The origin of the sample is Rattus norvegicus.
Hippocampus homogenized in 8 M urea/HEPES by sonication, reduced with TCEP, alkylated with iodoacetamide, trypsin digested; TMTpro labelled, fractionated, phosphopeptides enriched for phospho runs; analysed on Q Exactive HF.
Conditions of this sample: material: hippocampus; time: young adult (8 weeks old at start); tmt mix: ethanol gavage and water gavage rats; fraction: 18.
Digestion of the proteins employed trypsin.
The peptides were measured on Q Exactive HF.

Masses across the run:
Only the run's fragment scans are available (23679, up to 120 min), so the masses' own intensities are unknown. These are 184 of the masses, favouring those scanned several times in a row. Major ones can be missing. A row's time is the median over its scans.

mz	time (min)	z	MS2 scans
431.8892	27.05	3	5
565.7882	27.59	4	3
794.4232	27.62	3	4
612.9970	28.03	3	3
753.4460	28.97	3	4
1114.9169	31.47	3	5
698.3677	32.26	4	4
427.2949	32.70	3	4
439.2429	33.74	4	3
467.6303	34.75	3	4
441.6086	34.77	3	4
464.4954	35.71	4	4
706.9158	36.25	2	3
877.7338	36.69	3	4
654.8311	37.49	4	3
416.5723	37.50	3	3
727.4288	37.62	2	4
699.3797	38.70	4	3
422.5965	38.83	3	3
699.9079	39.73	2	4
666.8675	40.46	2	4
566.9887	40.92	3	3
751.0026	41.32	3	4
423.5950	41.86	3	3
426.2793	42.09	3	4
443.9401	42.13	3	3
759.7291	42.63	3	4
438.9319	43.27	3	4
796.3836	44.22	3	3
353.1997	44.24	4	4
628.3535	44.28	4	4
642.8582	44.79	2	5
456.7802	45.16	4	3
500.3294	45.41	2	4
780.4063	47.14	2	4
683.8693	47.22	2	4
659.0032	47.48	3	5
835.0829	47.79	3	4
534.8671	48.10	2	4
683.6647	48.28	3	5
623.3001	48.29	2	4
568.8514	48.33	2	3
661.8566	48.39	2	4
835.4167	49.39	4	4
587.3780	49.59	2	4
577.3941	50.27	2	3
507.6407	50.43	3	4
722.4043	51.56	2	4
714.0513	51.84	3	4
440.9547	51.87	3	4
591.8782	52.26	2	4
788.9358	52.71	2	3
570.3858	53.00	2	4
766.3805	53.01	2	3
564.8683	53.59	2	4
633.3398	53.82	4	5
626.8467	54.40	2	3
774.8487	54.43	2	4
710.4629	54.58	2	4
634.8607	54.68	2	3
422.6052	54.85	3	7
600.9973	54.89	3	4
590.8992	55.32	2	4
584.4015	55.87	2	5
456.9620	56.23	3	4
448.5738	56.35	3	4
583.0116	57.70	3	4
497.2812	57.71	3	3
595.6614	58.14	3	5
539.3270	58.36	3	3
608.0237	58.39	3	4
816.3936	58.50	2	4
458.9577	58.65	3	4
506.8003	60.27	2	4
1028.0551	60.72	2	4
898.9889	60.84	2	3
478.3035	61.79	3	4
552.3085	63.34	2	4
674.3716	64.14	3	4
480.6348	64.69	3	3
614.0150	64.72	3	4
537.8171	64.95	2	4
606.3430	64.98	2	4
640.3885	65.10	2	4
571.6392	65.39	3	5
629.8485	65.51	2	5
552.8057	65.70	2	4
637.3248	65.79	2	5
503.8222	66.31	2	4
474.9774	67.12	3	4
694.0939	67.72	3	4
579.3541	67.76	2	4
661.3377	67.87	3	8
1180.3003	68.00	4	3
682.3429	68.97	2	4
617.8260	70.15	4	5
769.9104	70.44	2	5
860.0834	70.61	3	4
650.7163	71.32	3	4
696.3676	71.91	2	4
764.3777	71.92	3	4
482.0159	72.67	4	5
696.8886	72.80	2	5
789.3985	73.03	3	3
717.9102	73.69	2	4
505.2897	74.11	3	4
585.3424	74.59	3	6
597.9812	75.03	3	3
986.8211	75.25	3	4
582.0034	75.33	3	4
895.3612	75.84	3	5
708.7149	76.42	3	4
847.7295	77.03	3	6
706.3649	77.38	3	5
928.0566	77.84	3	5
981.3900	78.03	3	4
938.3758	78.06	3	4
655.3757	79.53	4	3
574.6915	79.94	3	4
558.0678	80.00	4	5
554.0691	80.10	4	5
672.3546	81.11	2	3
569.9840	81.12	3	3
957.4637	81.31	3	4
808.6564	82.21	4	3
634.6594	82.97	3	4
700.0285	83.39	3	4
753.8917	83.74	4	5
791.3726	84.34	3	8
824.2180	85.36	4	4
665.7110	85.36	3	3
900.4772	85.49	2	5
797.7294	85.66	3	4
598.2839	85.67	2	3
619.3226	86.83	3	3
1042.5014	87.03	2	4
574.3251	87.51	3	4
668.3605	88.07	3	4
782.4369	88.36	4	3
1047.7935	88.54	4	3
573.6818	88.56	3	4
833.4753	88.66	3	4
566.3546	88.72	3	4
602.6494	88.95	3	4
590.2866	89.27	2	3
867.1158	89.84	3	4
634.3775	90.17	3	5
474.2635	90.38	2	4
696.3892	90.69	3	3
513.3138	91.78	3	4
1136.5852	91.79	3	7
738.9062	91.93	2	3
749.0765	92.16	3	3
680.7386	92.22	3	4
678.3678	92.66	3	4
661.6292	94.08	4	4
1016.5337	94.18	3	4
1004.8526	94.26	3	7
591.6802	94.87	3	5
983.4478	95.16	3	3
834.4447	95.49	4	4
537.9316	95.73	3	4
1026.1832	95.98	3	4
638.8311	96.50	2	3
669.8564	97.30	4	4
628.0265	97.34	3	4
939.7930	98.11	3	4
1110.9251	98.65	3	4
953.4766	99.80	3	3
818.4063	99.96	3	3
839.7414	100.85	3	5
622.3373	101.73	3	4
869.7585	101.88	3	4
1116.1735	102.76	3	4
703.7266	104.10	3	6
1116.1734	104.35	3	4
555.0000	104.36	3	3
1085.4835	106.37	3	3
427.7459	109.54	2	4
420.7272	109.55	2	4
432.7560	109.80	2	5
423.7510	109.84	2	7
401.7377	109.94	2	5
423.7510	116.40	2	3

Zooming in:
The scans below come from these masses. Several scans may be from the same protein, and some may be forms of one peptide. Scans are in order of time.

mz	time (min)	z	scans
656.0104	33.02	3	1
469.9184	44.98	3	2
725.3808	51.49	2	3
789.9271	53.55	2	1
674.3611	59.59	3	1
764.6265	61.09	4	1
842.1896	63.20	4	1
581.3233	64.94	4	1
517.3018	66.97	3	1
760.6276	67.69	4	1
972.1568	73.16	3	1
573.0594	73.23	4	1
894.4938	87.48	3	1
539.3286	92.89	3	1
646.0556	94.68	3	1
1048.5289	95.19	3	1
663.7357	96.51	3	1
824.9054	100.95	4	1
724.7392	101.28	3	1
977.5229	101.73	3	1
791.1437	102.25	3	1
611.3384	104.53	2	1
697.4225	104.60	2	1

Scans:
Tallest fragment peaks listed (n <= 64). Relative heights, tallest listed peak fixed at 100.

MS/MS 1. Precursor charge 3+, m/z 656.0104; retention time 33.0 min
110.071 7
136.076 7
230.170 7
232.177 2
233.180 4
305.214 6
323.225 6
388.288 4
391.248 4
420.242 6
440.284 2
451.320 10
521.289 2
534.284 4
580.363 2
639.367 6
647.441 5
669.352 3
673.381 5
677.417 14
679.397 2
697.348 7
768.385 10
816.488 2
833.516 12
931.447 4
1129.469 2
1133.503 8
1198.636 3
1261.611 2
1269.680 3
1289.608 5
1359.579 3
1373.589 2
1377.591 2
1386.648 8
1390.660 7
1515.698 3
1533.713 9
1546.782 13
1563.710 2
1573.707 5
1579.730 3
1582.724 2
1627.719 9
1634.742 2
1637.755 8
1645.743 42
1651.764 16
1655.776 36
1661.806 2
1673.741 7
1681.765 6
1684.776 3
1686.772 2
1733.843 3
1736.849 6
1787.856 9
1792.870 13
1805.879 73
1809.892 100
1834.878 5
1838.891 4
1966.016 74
Peptide call: (tmtpro)-DNYAYSDRPEK(tmtpro)
How sure: firm, 99%
Lower-ranked matches: none found
Interpreted peaks: 1966.016 parent; 677.417 y3; 1546.782 y10; 833.516 y4; 451.320 y1; 768.385 b4; 1133.503 b7; 1386.648 b9; 136.076 imm(Y); 697.348 b3; 305.214 whole tag; 420.242 b1; 1289.608 b8; 534.284 b2; 931.447 b5; 1198.636 y7; 1515.698 b10; 1269.680 y8; 669.352 a3; 580.363 y2; 816.488 y4-NH3; 1261.611 a8

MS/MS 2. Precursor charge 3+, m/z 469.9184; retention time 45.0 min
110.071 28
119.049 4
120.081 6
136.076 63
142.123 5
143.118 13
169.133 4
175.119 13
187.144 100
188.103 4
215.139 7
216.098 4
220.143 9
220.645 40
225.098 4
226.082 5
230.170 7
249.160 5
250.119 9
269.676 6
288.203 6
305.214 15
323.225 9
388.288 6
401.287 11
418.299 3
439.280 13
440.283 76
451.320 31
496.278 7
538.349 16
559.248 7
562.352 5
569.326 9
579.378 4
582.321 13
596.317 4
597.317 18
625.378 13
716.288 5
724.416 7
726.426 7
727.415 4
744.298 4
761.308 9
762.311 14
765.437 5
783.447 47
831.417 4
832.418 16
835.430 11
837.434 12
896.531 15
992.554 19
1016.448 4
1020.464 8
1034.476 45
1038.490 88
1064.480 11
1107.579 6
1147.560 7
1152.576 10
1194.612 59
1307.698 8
Peptide call: no reliable match

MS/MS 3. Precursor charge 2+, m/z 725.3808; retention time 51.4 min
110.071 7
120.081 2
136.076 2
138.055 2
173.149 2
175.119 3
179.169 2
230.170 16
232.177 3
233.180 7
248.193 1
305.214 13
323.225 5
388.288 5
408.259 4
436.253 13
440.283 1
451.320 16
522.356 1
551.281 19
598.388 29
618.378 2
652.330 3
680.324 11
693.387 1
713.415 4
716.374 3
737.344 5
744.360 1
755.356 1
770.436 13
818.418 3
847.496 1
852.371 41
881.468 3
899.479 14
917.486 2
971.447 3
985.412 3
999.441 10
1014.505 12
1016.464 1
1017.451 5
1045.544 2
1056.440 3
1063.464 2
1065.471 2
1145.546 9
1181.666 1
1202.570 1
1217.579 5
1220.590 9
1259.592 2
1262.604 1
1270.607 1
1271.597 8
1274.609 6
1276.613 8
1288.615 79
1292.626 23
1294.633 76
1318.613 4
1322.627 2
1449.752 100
Peptide call: (tmtpro)-MDEGN(deam)FK(tmtpro)
How sure: firm, 99%
Lower-ranked matches: none found
Interpreted peaks: 1449.752 parent; 852.371 b5; 598.388 y2; 551.281 b2; 451.320 y1; 899.479 y5; 305.214 whole tag; 436.253 b1; 770.436 y4; 1014.505 y6; 680.324 b3; 999.441 b6; 737.344 b4; 713.415 y3; 408.259 a1; 881.468 y5-H2O; 971.447 a6; 716.374 parent-H2O^2; 652.330 a3; 120.081 imm(F)

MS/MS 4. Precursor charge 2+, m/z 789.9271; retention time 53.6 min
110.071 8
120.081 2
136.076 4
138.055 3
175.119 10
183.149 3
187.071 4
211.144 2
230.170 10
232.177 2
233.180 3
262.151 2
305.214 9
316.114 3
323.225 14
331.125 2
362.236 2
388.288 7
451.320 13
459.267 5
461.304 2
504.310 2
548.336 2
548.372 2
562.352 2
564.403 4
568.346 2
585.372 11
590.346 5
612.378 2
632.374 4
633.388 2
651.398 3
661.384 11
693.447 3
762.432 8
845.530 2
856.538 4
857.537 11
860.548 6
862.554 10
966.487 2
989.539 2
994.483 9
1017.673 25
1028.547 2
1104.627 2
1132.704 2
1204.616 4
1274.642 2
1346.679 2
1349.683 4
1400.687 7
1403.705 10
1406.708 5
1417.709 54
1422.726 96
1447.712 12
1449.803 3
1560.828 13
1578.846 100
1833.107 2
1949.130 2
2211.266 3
Peptide call: (ac)-SGEMDK(tmtpro)PLISR
How sure: good, 90%
Lower-ranked matches: none found
Interpreted peaks: 1578.846 parent; 1017.673 y6; 585.372 y5; 175.119 y1; 305.214 whole tag; 994.483 b6; 187.071 b2; 1204.616 b8; 632.374 y8^2; 1449.803 y10; 316.114 b3; 262.151 y2; 966.487 a6; 568.346 y5-NH3; 1132.704 y7

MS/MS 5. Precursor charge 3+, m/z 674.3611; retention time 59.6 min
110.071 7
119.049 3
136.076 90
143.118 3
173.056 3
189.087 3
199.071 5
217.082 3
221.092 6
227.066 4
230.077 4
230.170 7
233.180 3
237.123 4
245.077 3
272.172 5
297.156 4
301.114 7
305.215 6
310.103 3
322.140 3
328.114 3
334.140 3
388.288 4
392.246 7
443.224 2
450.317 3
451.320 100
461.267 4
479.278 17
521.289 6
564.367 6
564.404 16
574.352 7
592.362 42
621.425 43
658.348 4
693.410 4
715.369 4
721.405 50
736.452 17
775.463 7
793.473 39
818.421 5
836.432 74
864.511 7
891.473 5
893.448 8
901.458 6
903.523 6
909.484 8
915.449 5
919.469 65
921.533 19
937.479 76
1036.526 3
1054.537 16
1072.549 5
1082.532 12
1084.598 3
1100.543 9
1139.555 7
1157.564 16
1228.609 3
Peptide call: (tmtpro)-SSLEDTYGAGDGLK(tmtpro)
How sure: firm, 99%
Lower-ranked matches: none found
Interpreted peaks: 451.320 y1; 136.076 imm(Y); 937.479 b6; 836.432 b5; 919.469 b6-H2O; 721.405 b4; 621.425 y3; 592.362 b3; 793.473 y5; 921.533 y7; 479.278 b2; 736.452 y4; 564.404 y2; 1157.564 b8; 1082.532 b7-H2O; 1100.543 b7; 909.484 a6; 864.511 y6; 574.352 b3-H2O; 301.114 internal GAGD; 775.463 y5-H2O; 1139.555 b8-H2O; 392.246 b1; 305.215 whole tag; 564.367 a3; 903.523 y7-H2O; 221.092 internal YG; 199.071 internal DT-H2O; 1072.549 a7; 818.421 b5-H2O; 461.267 y7^2; 230.077 internal GDG; 693.410 a4; 227.066 internal ED-H2O; 245.077 internal ED; 189.087 internal DT-CO; 1228.609 b9; 173.056 internal GD; 322.140 internal TYG; 217.082 internal DT; 1084.598 y8

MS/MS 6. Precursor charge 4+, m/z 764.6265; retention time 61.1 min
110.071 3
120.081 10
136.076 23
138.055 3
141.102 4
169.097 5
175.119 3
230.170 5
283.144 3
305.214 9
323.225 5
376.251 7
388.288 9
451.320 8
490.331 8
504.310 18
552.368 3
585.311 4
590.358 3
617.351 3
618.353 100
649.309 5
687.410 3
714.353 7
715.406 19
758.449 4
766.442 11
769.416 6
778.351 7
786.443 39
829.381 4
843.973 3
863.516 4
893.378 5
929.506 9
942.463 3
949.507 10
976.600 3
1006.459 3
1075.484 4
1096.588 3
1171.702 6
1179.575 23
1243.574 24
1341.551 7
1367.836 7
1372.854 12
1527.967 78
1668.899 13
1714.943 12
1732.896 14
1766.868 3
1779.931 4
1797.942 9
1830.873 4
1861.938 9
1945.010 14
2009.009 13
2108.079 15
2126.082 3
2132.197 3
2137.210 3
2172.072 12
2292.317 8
Peptide call: (tmtpro)-AQNPAYFEGK(tmtpro)PAS(ph)LDEGAM(ox)AGAR
How sure: firm, 98%
Lower-ranked matches: none found
Interpreted peaks: 618.353 b3; 786.443 b5; 1243.574 y13-H3PO4; 136.076 imm(Y); 715.406 b4; 504.310 b2; 1732.896 y15-H3PO4; 2009.009 y17-H3PO4; 2172.072 y18-H3PO4; 1714.943 b10; 766.442 internal FEGK(tmtpro); 120.081 imm(F); 949.507 b6; 305.214 whole tag; 1861.938 y16-H3PO4; 490.331 internal GK(tmtpro); 376.251 b1; 778.351 y8; 714.353 y8-CH4SO; 1341.551 y13; 769.416 b5-NH3; 893.378 y9; 649.309 y7; 169.097 internal PA; 829.381 y9-CH4SO; 585.311 y7-CH4SO; 141.102 internal PA-CO; 758.449 a5; 1830.873 y15; 1075.484 y11-H3PO4; 590.358 a3; 175.119 y1; 942.463 y10-CH4SO; 687.410 a4; 1006.459 y10; 1766.868 y15-CH4SO

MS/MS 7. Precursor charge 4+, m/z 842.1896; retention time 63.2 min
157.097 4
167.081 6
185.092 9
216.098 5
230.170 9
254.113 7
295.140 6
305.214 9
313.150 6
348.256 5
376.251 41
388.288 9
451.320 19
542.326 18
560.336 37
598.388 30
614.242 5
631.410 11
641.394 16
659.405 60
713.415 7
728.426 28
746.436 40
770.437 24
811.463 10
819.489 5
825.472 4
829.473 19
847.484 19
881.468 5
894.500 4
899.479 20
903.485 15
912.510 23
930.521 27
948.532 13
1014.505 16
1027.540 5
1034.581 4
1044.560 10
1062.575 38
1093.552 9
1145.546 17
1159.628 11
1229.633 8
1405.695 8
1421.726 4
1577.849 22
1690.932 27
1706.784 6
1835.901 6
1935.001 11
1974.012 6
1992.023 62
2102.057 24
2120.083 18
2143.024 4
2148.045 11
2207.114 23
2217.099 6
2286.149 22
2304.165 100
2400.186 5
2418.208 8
Compared with scan 3, the neutral mass is about 1915.98 Da heavier. Recurring here: scan 3's y1, y2, y3, y4, y5 and y6.
Peptide call: (tmtpro)-APSVSTTNPSQGEDLK(tmtpro)MDEGN(deam)FK(tmtpro)
How sure: firm, 99%
Lower-ranked matches: none found
Interpreted peaks: 2304.165 y15; 1992.023 y12; 659.405 b4; 376.251 b1; 746.436 b5; 1062.575 b8; 560.336 b3; 598.388 y2; 728.426 b5-H2O; 1690.932 y9; 930.521 b7-H2O; 770.437 y4; 2102.057 y13-H2O; 2207.114 y14; 1577.849 y8; 2286.149 y15-H2O; 899.479 y5; 451.320 y1; 847.484 b6; 829.473 b6-H2O; 2120.083 y13; 542.326 b3-H2O; 1145.546 y7; 1014.505 y6; 641.394 b4-H2O; 903.485 y10^2; 948.532 b7; 631.410 a4; 1159.628 b9; 1935.001 y11; 1044.560 b8-H2O; 185.092 internal PS; 305.214 whole tag; 1229.633 b10-NH3; 2418.208 y16; 713.415 y3; 313.150 internal TNP; 295.140 internal TNP-H2O; 167.081 internal PS-H2O; 1974.012 y12-H2O; 348.256 a1; 614.242 internal PSQGED; 881.468 y5-H2O; 819.489 a6; 216.098 internal TN; 2400.186 y16-H2O; 157.097 internal PS-CO; 1034.581 a8

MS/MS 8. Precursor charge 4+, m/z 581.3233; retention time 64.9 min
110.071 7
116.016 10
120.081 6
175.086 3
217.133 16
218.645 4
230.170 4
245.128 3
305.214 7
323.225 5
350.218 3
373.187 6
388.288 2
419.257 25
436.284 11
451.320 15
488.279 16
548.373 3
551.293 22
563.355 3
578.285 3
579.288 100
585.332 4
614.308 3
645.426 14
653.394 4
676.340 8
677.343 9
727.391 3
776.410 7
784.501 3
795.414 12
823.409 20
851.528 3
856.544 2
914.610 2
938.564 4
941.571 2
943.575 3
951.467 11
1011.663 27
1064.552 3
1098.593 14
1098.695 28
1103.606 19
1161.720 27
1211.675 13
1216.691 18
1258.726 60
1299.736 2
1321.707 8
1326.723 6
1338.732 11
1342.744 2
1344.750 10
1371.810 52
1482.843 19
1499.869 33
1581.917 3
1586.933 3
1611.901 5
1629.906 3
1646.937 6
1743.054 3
Peptide call: (tmtpro)-NC(cam)PFQLC(cam)SPIRPPK(tmtpro)
How sure: firm, 99%
Lower-ranked matches: none found
Interpreted peaks: 579.288 b2; 1258.726 y8; 1371.810 y9; 1499.869 y10; 1098.695 y7; 1011.663 y6; 419.257 b1; 551.293 a2; 823.409 b4; 1482.843 y10-NH3; 217.133 internal PF-CO; 451.320 y1; 645.426 y3; 795.414 a4; 951.467 b5; 676.340 b3; 305.214 whole tag; 120.081 imm(F); 373.187 internal PFQ; 1646.937 y11; 245.128 internal PF; 548.373 y2; 1064.552 b6; 1629.906 y11-NH3; 784.501 y4-NH3; 914.610 y5

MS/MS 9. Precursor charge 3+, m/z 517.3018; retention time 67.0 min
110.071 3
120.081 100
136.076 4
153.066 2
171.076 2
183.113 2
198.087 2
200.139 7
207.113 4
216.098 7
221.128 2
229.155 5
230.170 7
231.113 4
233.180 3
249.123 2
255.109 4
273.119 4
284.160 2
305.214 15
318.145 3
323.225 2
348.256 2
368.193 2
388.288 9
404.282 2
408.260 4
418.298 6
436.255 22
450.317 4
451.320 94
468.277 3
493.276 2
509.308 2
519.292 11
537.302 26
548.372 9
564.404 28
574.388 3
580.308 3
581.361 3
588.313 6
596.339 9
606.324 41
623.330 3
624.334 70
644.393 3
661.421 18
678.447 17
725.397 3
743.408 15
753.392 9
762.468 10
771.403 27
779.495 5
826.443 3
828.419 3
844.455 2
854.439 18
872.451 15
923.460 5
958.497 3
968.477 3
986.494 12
Peptide call: (tmtpro)-MTSFTNLK(tmtpro)
How sure: firm, 99%
Lower-ranked matches: none found
Interpreted peaks: 120.081 imm(F); 451.320 y1; 624.334 b3; 606.324 b3-H2O; 564.404 y2; 771.403 b4; 537.302 b2; 436.255 b1; 854.439 b5-H2O; 661.421 y3-NH3; 678.447 y3; 872.451 b5; 305.214 whole tag; 743.408 a4; 986.494 b6; 519.292 b2-H2O; 762.468 y4-NH3; 596.339 a3; 753.392 b4-H2O; 216.098 internal TN; 779.495 y4; 231.113 internal FT-H2O; 408.260 a1; 968.477 b6-H2O; 958.497 a6; 249.123 internal FT; 509.308 a2; 198.087 internal TN-H2O; 221.128 internal FT-CO; 844.455 a5

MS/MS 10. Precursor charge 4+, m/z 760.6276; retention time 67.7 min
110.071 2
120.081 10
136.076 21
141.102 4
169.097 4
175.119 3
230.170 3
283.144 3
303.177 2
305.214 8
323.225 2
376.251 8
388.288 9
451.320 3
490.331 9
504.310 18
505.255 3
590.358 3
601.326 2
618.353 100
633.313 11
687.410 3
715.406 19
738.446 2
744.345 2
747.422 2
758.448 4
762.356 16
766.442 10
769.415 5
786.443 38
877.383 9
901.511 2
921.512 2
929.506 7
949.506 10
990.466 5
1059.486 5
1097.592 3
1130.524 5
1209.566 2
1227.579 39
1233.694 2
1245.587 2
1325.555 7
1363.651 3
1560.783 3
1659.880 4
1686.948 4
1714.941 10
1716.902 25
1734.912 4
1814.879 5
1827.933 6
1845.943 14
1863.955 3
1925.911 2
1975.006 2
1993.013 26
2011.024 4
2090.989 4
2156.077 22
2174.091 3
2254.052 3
Against scan 6, the neutral mass is about 16.00 Da lighter. Shared peaks include scan 6's b1, b2, b3, b4, b5, b6, b10 and y1. Moved by the same mass: that scan's y7 to 633.313, y8 to 762.356, y9 to 877.383, y10 to 990.466, y13 to 1325.555.
Peptide call: (tmtpro)-AQNPAYFEGK(tmtpro)PAS(ph)LDEGAMAGAR
How sure: firm, 98%
Lower-ranked matches: none found
Interpreted peaks: 618.353 b3; 1227.579 y13-H3PO4; 786.443 b5; 1993.013 y17-H3PO4; 1716.902 y15-H3PO4; 2156.077 y18-H3PO4; 136.076 imm(Y); 715.406 b4; 504.310 b2; 762.356 y8; 1845.943 y16-H3PO4; 633.313 y7; 766.442 internal FEGK(tmtpro); 1714.941 b10; 120.081 imm(F); 949.506 b6; 877.383 y9; 490.331 internal GK(tmtpro); 376.251 b1; 305.214 whole tag; 1325.555 y13; 1059.486 y11-H3PO4; 769.415 b5-NH3; 1130.524 y12-H3PO4; 990.466 y10; 1814.879 y15; 1659.880 y14-H3PO4; 141.102 internal PA-CO; 758.448 a5; 169.097 internal PA; 2090.989 y17; 1686.948 a10; 175.119 y1; 505.255 y5; 590.358 a3; 687.410 a4; 2254.052 y18; 1925.911 y16-H2O; 601.326 b3-NH3; 744.345 y8-H2O; 921.512 a6; 303.177 y3

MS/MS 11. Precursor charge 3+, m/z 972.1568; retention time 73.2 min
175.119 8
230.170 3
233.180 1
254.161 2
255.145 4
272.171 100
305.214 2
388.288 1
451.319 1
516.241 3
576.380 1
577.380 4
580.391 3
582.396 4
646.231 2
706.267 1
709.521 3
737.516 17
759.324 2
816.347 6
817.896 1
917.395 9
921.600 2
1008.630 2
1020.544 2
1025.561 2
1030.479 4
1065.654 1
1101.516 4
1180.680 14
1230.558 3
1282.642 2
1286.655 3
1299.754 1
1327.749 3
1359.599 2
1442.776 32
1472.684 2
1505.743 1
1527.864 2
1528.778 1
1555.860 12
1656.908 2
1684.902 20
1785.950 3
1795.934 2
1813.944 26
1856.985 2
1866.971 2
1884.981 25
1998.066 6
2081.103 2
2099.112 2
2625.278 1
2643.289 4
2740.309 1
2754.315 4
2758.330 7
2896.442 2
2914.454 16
Peptide call: (tmtpro)-K(tmtpro)PSSGDFDLEEALTGGADEDPR
How sure: firm, 99%
Lower-ranked matches: none found
Interpreted peaks: 272.171 y2; 1442.776 b8; 1813.944 b11; 1884.981 b12; 1684.902 b10; 737.516 b1; 2914.454 parent; 1180.680 b6; 1555.860 b9; 917.395 y9; 175.119 y1; 816.347 y8; 1998.066 b13; 2643.289 b20; 255.145 y2-NH3; 1030.479 y10; 1101.516 y11; 1327.749 b7; 1230.558 y12; 1785.950 a11; 709.521 a1; 516.241 y4; 1472.684 y14; 1656.908 a10; 1359.599 y13; 759.324 y7; 1866.971 b12-H2O; 305.214 whole tag; 2099.112 b14; 1527.864 a9; 254.161 y2-H2O; 1008.630 b4; 1856.985 a12; 2081.103 b14-H2O; 921.600 b3; 1795.934 b11-H2O; 2625.278 b20-H2O; 1299.754 a7; 1065.654 b5

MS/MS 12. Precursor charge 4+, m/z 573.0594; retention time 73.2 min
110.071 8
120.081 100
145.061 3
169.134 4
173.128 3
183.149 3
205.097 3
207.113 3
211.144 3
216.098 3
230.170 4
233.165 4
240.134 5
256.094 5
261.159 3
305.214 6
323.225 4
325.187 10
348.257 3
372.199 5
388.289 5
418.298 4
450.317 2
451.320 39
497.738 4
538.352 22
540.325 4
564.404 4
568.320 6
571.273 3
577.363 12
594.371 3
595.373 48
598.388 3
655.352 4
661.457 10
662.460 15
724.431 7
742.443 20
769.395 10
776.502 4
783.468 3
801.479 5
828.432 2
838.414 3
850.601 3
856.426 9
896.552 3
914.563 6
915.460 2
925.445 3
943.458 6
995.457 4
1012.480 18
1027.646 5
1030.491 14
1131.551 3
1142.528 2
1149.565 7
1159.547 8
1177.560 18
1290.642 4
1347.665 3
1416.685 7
Peptide call: SQRPVSNSSSFLGSLFGSK(tmtpro)
How sure: firm, 99%
Lower-ranked matches: none found
Interpreted peaks: 120.081 imm(F); 595.373 y3; 451.320 y1; 538.352 y2; 742.443 y4; 1012.480 b10-H2O; 1177.560 b11; 1030.491 b10; 577.363 y3-H2O; 769.395 b7; 856.426 b8; 1159.547 b11-H2O; 724.431 y4-H2O; 1149.565 a11; 1416.685 b14-H2O; 568.320 b5; 305.214 whole tag; 943.458 b9; 372.199 b3; 233.165 internal FL-CO; 655.352 b6; 540.325 a5; 1290.642 b12; 925.445 b9-H2O; 205.097 internal FG; 261.159 internal FL; 145.061 internal GS; 838.414 b8-H2O; 216.098 b2; 1347.665 b13; 915.460 a9; 828.432 a8

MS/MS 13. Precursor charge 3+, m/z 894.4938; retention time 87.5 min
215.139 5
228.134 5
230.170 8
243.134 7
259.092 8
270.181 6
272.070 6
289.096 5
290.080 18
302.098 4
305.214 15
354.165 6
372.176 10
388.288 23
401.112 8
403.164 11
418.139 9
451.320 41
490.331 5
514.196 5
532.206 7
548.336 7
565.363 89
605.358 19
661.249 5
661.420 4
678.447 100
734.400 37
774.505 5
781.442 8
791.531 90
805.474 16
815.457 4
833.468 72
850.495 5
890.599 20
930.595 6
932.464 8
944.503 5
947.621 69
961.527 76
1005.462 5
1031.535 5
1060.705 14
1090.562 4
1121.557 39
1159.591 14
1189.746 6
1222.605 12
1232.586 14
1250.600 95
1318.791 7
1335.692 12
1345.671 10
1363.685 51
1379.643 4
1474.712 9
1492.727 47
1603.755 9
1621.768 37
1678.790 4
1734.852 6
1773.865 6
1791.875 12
Peptide call: (tmtpro)-KGDEVQC(cam)EIEELGVIINK(tmtpro)
How sure: fair, 75%
Lower-ranked matches: K(tmtpro)GDEVQC(cam)EIEELGVIINK(tmtpro) (speculative, 25%)
Interpreted peaks, taking the likeliest candidate: 678.447 y3; 1250.600 b8; 791.531 y4; 565.363 y2; 961.527 b6; 833.468 b5; 947.621 y6; 1363.685 b9; 1492.727 b10; 451.320 y1; 1121.557 b7; 734.400 b4; 1621.768 b11; 890.599 y5; 605.358 b3; 290.080 internal C(cam)E; 805.474 a5; 305.214 whole tag; 1232.586 b8-H2O; 1060.705 y7; 1222.605 a8; 1791.875 b13; 1335.692 a9; 403.164 internal C(cam)EI; 372.176 internal EIE; 1345.671 b9-H2O; 1474.712 b10-H2O; 418.139 internal QC(cam)E; 1603.755 b11-H2O; 259.092 internal EE; 243.134 internal EI; 548.336 y2-NH3; 1318.791 y9; 532.206 internal C(cam)EIE; 272.070 internal C(cam)E-H2O; 1189.746 y8; 1734.852 b12; 270.181 internal LGV; 354.165 internal EIE-H2O; 930.595 y6-NH3; 1773.865 b13-H2O; 944.503 b6-NH3; 228.134 internal VQ; 490.331 b2; 289.096 internal QC(cam); 774.505 y4-NH3; 215.139 internal EI-CO; 661.420 y3-NH3; 302.098 internal GDE; 815.457 b5-H2O

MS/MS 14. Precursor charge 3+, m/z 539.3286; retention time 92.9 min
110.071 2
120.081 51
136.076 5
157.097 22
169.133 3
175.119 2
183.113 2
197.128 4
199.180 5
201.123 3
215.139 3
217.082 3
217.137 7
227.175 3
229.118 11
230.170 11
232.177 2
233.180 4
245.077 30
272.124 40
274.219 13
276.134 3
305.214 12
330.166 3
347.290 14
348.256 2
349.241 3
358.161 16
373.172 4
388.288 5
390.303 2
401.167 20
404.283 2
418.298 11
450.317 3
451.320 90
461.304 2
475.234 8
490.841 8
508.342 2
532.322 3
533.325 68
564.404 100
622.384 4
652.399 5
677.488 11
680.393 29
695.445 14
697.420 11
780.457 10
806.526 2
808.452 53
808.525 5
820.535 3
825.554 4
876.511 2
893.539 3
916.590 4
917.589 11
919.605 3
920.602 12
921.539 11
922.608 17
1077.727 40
Peptide call: (tmtpro)-LDFQLMLK(tmtpro)
How sure: firm, 99%
Lower-ranked matches: none found
Interpreted peaks: 564.404 y2; 451.320 y1; 533.325 b2; 808.452 b4; 120.081 imm(F); 680.393 b3; 695.445 y3; 305.214 whole tag; 418.298 b1; 921.539 b5; 780.457 a4; 808.525 y4; 652.399 a3; 276.134 internal FQ; 893.539 a5; 390.303 a1

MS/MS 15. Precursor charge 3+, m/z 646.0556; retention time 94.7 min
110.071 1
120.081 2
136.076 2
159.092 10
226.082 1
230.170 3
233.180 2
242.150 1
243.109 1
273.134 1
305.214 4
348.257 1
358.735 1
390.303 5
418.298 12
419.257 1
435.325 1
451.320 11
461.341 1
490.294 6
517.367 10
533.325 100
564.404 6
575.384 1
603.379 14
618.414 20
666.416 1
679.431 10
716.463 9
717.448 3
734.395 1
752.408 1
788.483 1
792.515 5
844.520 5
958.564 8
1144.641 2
Peptide call: (tmtpro)-NALLQNWLDIK(tmtpro)
How sure: firm, 99%
Lower-ranked matches: none found
Interpreted peaks: 603.379 b3; 451.320 y1; 679.431 y3; 159.092 imm(W); 716.463 b4; 958.564 b6; 490.294 b2; 564.404 y2; 792.515 y4; 844.520 b5; 305.214 whole tag; 1144.641 b7; 575.384 a3; 419.257 b1

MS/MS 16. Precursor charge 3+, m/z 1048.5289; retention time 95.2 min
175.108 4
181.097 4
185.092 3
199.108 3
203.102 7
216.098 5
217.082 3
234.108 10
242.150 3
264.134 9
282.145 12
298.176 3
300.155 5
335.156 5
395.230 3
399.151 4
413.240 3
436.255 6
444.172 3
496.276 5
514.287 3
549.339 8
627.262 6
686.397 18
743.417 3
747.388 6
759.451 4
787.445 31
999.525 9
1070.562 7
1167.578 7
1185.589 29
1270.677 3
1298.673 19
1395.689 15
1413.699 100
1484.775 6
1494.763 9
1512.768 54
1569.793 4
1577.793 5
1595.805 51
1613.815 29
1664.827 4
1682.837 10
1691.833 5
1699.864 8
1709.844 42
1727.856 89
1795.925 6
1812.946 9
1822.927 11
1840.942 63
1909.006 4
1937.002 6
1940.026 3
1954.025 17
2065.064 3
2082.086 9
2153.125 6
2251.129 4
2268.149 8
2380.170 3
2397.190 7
Peptide call: (tmtpro)-MIHTPDADLDVTNILQADEPTTLTTN
How sure: firm, 99%
Lower-ranked matches: none found
Interpreted peaks: 1413.699 b10; 1727.856 b13; 1840.942 b14; 1512.768 b11; 1595.805 b12-H2O; 1709.844 b13-H2O; 787.445 b4; 1613.815 b12; 1185.589 b8; 1298.673 b9; 686.397 b3; 1954.025 b15; 1395.689 b10-H2O; 1822.927 b14-H2O; 234.108 y2; 1812.946 a14; 999.525 b6; 1494.763 b11-H2O; 2082.086 b16; 1699.864 a13; 549.339 b2; 2268.149 b18; 2397.190 b19; 1070.562 b7; 203.102 internal TT; 1167.578 b8-H2O; 747.388 y7; 1484.775 a11; 627.262 internal PDADLD; 1937.002 b15-NH3; 436.255 b1; 2153.125 b17; 216.098 y2-H2O; 335.156 y3; 300.155 internal ADL; 175.108 internal TT-CO; 399.151 internal PDAD; 759.451 a4; 2251.129 b18-NH3; 181.097 internal TP-H2O; 217.082 y2-NH3; 185.092 internal TT-H2O; 2065.064 b16-NH3; 1270.677 a9; 2380.170 b19-NH3; 514.287 internal PTTLT; 413.240 internal PTTL; 242.150 internal LQ; 199.108 internal TP; 444.172 internal QADE

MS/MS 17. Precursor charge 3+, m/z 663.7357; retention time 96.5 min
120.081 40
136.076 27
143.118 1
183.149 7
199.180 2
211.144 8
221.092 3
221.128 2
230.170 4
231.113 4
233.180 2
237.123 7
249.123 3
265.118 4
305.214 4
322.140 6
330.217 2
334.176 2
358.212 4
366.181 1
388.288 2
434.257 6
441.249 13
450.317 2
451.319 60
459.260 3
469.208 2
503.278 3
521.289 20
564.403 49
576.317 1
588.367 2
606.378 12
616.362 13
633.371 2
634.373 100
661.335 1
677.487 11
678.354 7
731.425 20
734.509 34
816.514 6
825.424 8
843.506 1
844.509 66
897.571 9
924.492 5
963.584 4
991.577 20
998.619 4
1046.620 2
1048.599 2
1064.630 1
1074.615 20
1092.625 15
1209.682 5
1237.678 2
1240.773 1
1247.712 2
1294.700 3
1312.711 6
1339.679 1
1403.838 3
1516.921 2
Peptide call: (tmtpro)-ESIPLFTYGLIK(tmtpro)
How sure: firm, 99%
Lower-ranked matches: none found
Interpreted peaks: 634.373 b3; 844.509 b5; 451.319 y1; 564.403 y2; 120.081 imm(F); 734.509 y4; 136.076 imm(Y); 1074.615 b7-H2O; 521.289 b2; 991.577 b6; 731.425 b4; 1092.625 b7; 616.362 b3-H2O; 606.378 a3; 677.487 y3; 897.571 y5; 211.144 internal IP; 183.149 internal IP-CO; 237.123 internal TY-CO; 322.140 internal TYG; 1312.711 b9; 816.514 a5; 434.257 b1; 963.584 a6; 265.118 internal TY; 998.619 y6; 305.214 whole tag; 231.113 internal FT-H2O; 358.212 internal PLF; 503.278 b2-H2O; 249.123 internal FT; 459.260 internal PLFT; 1294.700 b9-H2O; 221.092 internal YG; 469.208 internal FTYG; 334.176 internal YGL; 221.128 internal FT-CO; 1237.678 b8-H2O; 1064.630 a7

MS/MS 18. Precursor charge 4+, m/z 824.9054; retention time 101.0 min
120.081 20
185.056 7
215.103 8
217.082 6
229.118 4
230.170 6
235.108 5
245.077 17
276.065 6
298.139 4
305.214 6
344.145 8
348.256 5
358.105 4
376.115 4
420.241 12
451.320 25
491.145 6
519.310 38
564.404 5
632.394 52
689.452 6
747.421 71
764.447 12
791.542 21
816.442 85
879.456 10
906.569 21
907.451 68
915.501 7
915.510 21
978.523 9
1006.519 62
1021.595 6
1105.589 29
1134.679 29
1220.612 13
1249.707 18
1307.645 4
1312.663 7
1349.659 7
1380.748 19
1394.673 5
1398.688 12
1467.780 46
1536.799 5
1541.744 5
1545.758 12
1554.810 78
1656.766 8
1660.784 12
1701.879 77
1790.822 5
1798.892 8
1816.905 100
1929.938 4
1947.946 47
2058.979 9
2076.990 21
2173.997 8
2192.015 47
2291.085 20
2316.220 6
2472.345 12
Peptide call: (tmtpro)-DVLDC(cam)VVDEMDFSSMDLDDALRK(tmtpro)
How sure: firm, 99%
Lower-ranked matches: none found
Interpreted peaks: 1816.905 y13; 1554.810 y11; 1701.879 y12; 747.421 b4; 907.451 b5; 1006.519 b6; 632.394 b3; 2192.015 y16; 1947.946 y14; 1467.780 y10; 519.310 b2; 1134.679 y7; 1105.589 b7; 451.320 y1; 2076.990 y15; 791.542 y4; 906.569 y5; 2291.085 y17; 120.081 imm(F); 1380.748 y9; 1249.707 y8; 245.077 internal DE; 1220.612 b8; 420.241 b1; 879.456 a5; 2058.979 y15-H2O; 978.523 a6; 2173.997 y16-H2O; 344.145 internal VDE; 215.103 internal VD; 1798.892 y13-H2O; 1349.659 b9; 1021.595 y6; 491.145 internal DEMD; 217.082 internal DE-CO; 276.065 internal DC(cam); 305.214 whole tag; 1536.799 y11-H2O; 235.108 internal FS; 376.115 internal DEM; 1929.938 y14-H2O; 229.118 internal LD; 358.105 internal DEM-H2O

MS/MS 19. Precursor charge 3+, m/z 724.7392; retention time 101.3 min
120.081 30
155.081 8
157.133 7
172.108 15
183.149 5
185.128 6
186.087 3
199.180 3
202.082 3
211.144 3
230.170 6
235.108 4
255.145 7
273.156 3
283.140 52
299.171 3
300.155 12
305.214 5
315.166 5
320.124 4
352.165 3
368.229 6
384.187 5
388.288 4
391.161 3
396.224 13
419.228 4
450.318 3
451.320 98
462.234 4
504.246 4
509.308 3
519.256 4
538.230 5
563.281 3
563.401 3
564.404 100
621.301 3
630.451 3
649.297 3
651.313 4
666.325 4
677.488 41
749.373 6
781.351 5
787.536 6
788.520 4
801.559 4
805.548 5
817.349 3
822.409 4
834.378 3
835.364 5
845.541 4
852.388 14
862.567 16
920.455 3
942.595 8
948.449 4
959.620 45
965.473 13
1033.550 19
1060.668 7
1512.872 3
Peptide call: IADFGFSNLFTPGQLLK(tmtpro)
How sure: firm, 99%
Lower-ranked matches: none found
Interpreted peaks: 564.404 y2; 451.320 y1; 283.140 internal PGQ; 959.620 y6; 677.488 y3; 120.081 imm(F); 862.567 y5; 852.388 b8; 965.473 b9; 396.224 internal PGQL; 300.155 b3; 155.081 internal PG; 942.595 y6-NH3; 1060.668 y7; 157.133 a2; 185.128 b2; 787.536 y4-H2O; 805.548 y4; 835.364 b8-NH3; 384.187 internal TPGQ; 315.166 internal SNL; 305.214 whole tag; 235.108 internal FS; 320.124 internal DFG; 845.541 y5-NH3; 788.520 y4-NH3; 651.313 b6; 462.234 internal FSNL; 504.246 b5; 948.449 b9-NH3; 202.082 internal SN; 186.087 internal GQ; 509.308 internal PGQLL; 391.161 internal ADFG; 834.378 b8-H2O; 352.165 internal FGF; 299.171 internal GQL

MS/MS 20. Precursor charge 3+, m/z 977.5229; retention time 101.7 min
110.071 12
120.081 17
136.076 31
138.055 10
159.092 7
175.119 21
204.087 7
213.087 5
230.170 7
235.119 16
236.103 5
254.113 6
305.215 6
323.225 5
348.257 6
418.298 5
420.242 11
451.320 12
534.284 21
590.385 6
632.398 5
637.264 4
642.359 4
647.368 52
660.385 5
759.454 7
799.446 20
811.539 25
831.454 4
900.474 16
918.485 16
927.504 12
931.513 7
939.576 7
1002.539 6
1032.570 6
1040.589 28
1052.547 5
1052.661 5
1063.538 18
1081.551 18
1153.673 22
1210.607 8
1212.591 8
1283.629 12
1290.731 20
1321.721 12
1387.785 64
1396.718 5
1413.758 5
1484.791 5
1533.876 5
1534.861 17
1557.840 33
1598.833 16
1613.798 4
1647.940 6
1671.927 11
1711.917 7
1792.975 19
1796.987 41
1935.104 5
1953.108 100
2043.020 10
Peptide call: (tmtpro)-NDIPSSYMALFPHLLQPVLWER
How sure: firm, 98%
Lower-ranked matches: none found
Interpreted peaks: 1387.785 y11; 647.368 b3; 136.076 imm(Y); 1040.589 y8; 1153.673 y9; 534.284 b2; 175.119 y1; 799.446 y6; 1290.731 y10; 1081.551 b7; 1063.538 b7-H2O; 1534.861 y12; 120.081 imm(F); 900.474 b6-H2O; 235.119 internal PH; 918.485 b6; 1283.629 b9; 110.071 imm(H); 927.504 y7; 1212.591 b8; 159.092 imm(W); 1002.539 b15^2; 1647.940 y13; 305.215 whole tag; 1396.718 b10; 637.264 internal PSSYMA; 831.454 b5

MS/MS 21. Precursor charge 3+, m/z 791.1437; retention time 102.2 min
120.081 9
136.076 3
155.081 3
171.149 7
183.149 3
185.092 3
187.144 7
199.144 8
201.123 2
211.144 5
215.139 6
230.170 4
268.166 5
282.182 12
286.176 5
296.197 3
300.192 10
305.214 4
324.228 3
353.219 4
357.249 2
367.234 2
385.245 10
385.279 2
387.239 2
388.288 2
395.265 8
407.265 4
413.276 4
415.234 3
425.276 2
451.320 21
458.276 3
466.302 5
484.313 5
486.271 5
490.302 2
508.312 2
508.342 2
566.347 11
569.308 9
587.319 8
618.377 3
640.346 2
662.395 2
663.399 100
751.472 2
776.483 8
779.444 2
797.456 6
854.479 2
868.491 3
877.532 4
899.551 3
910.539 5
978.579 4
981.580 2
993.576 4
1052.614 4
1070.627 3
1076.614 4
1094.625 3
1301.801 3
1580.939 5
Peptide call: VVTIAPGLFATPLLTTLPDK(tmtpro)
How sure: firm, 99%
Lower-ranked matches: none found
Interpreted peaks: 663.399 y3; 451.320 y1; 282.182 b3-H2O; 566.347 y2; 300.192 b3; 385.245 internal VTIA; 120.081 imm(F); 587.319 internal PGLFAT; 199.144 b2; 395.265 b4-H2O; 776.483 y4; 171.149 a2; 187.144 internal TI-CO; 215.139 internal TI; 286.176 internal TIA; 486.271 internal PGLFA; 268.166 internal PGL; 211.144 internal PL; 484.313 b5; 466.302 b5-H2O; 978.579 y6; 1052.614 b11-H2O; 877.532 y5; 413.276 b4; 305.214 whole tag; 1301.801 y9; 183.149 internal PL-CO; 324.228 internal PLL; 415.234 internal PGLF; 155.081 internal PG; 1070.627 b11; 385.279 a4; 201.123 internal VT; 425.276 internal TPLL; 751.472 b8

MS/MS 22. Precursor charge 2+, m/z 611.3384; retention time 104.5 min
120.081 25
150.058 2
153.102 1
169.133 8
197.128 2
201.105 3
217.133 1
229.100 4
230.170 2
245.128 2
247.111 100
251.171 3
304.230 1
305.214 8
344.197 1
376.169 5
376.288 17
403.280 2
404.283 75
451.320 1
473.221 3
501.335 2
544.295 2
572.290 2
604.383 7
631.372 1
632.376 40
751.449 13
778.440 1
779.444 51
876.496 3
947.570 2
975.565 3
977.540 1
Peptide call: (tmtpro)-VPMFPVPM
How sure: firm, 99%
Lower-ranked matches: none found
Interpreted peaks: 247.111 y2; 404.283 b1; 779.444 b4; 632.376 b3; 120.081 imm(F); 376.288 a1; 751.449 a4; 169.133 internal PV-CO; 305.214 whole tag; 604.383 a3; 376.169 internal PMF; 229.100 y2-H2O; 975.565 b6; 473.221 internal PMFP; 876.496 b5; 501.335 b2; 947.570 a6; 197.128 internal PV; 150.058 y1; 572.290 internal PMFPV; 245.128 internal FP; 217.133 internal FP-CO; 344.197 internal FPV

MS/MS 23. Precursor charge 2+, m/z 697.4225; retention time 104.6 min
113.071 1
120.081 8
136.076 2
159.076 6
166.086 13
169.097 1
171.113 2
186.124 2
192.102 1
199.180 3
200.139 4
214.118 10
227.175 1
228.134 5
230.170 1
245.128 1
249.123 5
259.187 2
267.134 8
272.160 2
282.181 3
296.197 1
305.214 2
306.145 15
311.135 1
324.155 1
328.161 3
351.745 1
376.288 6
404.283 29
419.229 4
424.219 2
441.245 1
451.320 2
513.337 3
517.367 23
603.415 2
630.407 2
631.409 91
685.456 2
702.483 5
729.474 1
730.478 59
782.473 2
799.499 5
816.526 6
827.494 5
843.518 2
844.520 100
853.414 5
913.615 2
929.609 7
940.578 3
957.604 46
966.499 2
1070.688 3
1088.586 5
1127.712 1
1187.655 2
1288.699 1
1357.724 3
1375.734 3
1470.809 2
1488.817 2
Peptide call: (tmtpro)-VINVNLIGTF
How sure: firm, 99%
Lower-ranked matches: none found
Interpreted peaks: 844.520 b5; 631.409 b3; 730.478 b4; 957.604 b6; 404.283 b1; 517.367 b2; 306.145 y3-H2O; 166.086 y1; 214.118 internal NV; 120.081 imm(F); 267.134 y2; 929.609 a6; 159.076 internal GT; 816.526 a5; 376.288 a1; 249.123 y2-H2O; 228.134 internal IN; 827.494 b5-NH3; 702.483 a4; 200.139 internal IN-CO; 419.229 y4-H2O; 199.180 internal LI-CO; 1070.688 b7; 940.578 b6-NH3; 328.161 internal NVN; 272.160 internal IGT; 603.415 a3; 305.214 whole tag; 171.113 internal IG; 186.124 internal NV-CO; 227.175 internal LI; 324.155 y3; 441.245 internal INVN; 1127.712 b8

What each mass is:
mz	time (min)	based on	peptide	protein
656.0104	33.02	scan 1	(tmtpro)-DNYAYSDRPEK(tmtpro)	Sec16a
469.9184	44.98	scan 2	no label	-
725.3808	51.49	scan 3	(tmtpro)-MDEGN(deam)FK(tmtpro)	Ncam1
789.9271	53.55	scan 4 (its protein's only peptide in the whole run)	(ac)-SGEMDK(tmtpro)PLISR	Steap3 (rests on one peptide)
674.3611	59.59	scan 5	(tmtpro)-SSLEDTYGAGDGLK(tmtpro)	Iqsec2
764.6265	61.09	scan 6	(tmtpro)-AQNPAYFEGK(tmtpro)PAS(ph)LDEGAM(ox)AGAR	Iqsec2
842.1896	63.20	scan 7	(tmtpro)-APSVSTTNPSQGEDLK(tmtpro)MDEGN(deam)FK(tmtpro)	Ncam1
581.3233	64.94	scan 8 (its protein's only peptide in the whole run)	(tmtpro)-NC(cam)PFQLC(cam)SPIRPPK(tmtpro)	Prepl (rests on one peptide)
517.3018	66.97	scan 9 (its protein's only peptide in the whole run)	(tmtpro)-MTSFTNLK(tmtpro)	Rab33a (rests on one peptide)
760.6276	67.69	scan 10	(tmtpro)-AQNPAYFEGK(tmtpro)PAS(ph)LDEGAMAGAR	Iqsec2
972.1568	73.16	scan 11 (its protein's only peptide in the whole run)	(tmtpro)-K(tmtpro)PSSGDFDLEEALTGGADEDPR	Cd99 (rests on one peptide)
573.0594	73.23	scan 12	SQRPVSNSSSFLGSLFGSK(tmtpro)	Iqsec2
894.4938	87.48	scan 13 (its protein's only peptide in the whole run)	(tmtpro)-KGDEVQC(cam)EIEELGVIINK(tmtpro) (site uncertain)	Fahd2a (rests on one peptide)
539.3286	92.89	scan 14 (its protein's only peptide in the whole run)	(tmtpro)-LDFQLMLK(tmtpro)	Sema6d (rests on one peptide)
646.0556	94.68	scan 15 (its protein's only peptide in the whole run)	(tmtpro)-NALLQNWLDIK(tmtpro)	Peak1 (rests on one peptide)
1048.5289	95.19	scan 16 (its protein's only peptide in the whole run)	(tmtpro)-MIHTPDADLDVTNILQADEPTTLTTN	Aimp2 (rests on one peptide)
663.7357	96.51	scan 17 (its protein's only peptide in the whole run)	(tmtpro)-ESIPLFTYGLIK(tmtpro)	Castor2 (rests on one peptide)
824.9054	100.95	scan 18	(tmtpro)-DVLDC(cam)VVDEMDFSSMDLDDALRK(tmtpro)	Iqsec2
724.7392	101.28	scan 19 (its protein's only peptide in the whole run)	IADFGFSNLFTPGQLLK(tmtpro)	Sik3 (rests on one peptide)
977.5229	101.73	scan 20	(tmtpro)-NDIPSSYMALFPHLLQPVLWER	Cse1l
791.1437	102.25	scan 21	VVTIAPGLFATPLLTTLPDK(tmtpro)	Hsd17b10
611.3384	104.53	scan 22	(tmtpro)-VPMFPVPM	Sec16a
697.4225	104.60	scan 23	(tmtpro)-VINVNLIGTF	Hsd17b10

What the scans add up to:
- Scans 1 and 22: 2 peptides of Protein transport protein sec16 (Sec16a, A0A8I5ZTA3). These scans cover residues 1306-1316 and 1968-1975 of its 2366 residues.
- Scans 3 and 7: 2 peptides of Neural cell adhesion molecule 1 (Ncam1, A0A8I6ACD2). These scans cover residues 1011-1033 of its 1119 residues.
- Scans 5, 6, 10, 12 and 18: 4 peptides of IQ motif and Sec7 domain ArfGEF 2 (Iqsec2, A0A8I6GKX8). These scans cover residues 400-422, 817-839, 1123-1136 and 1194-1212 of its 1488 residues.
- Scans 21 and 23: 2 peptides of 3-hydroxyacyl-CoA dehydrogenase type-2 (Hsd17b10, O70351). These scans cover residues 117-126 and 193-212 of its 261 residues.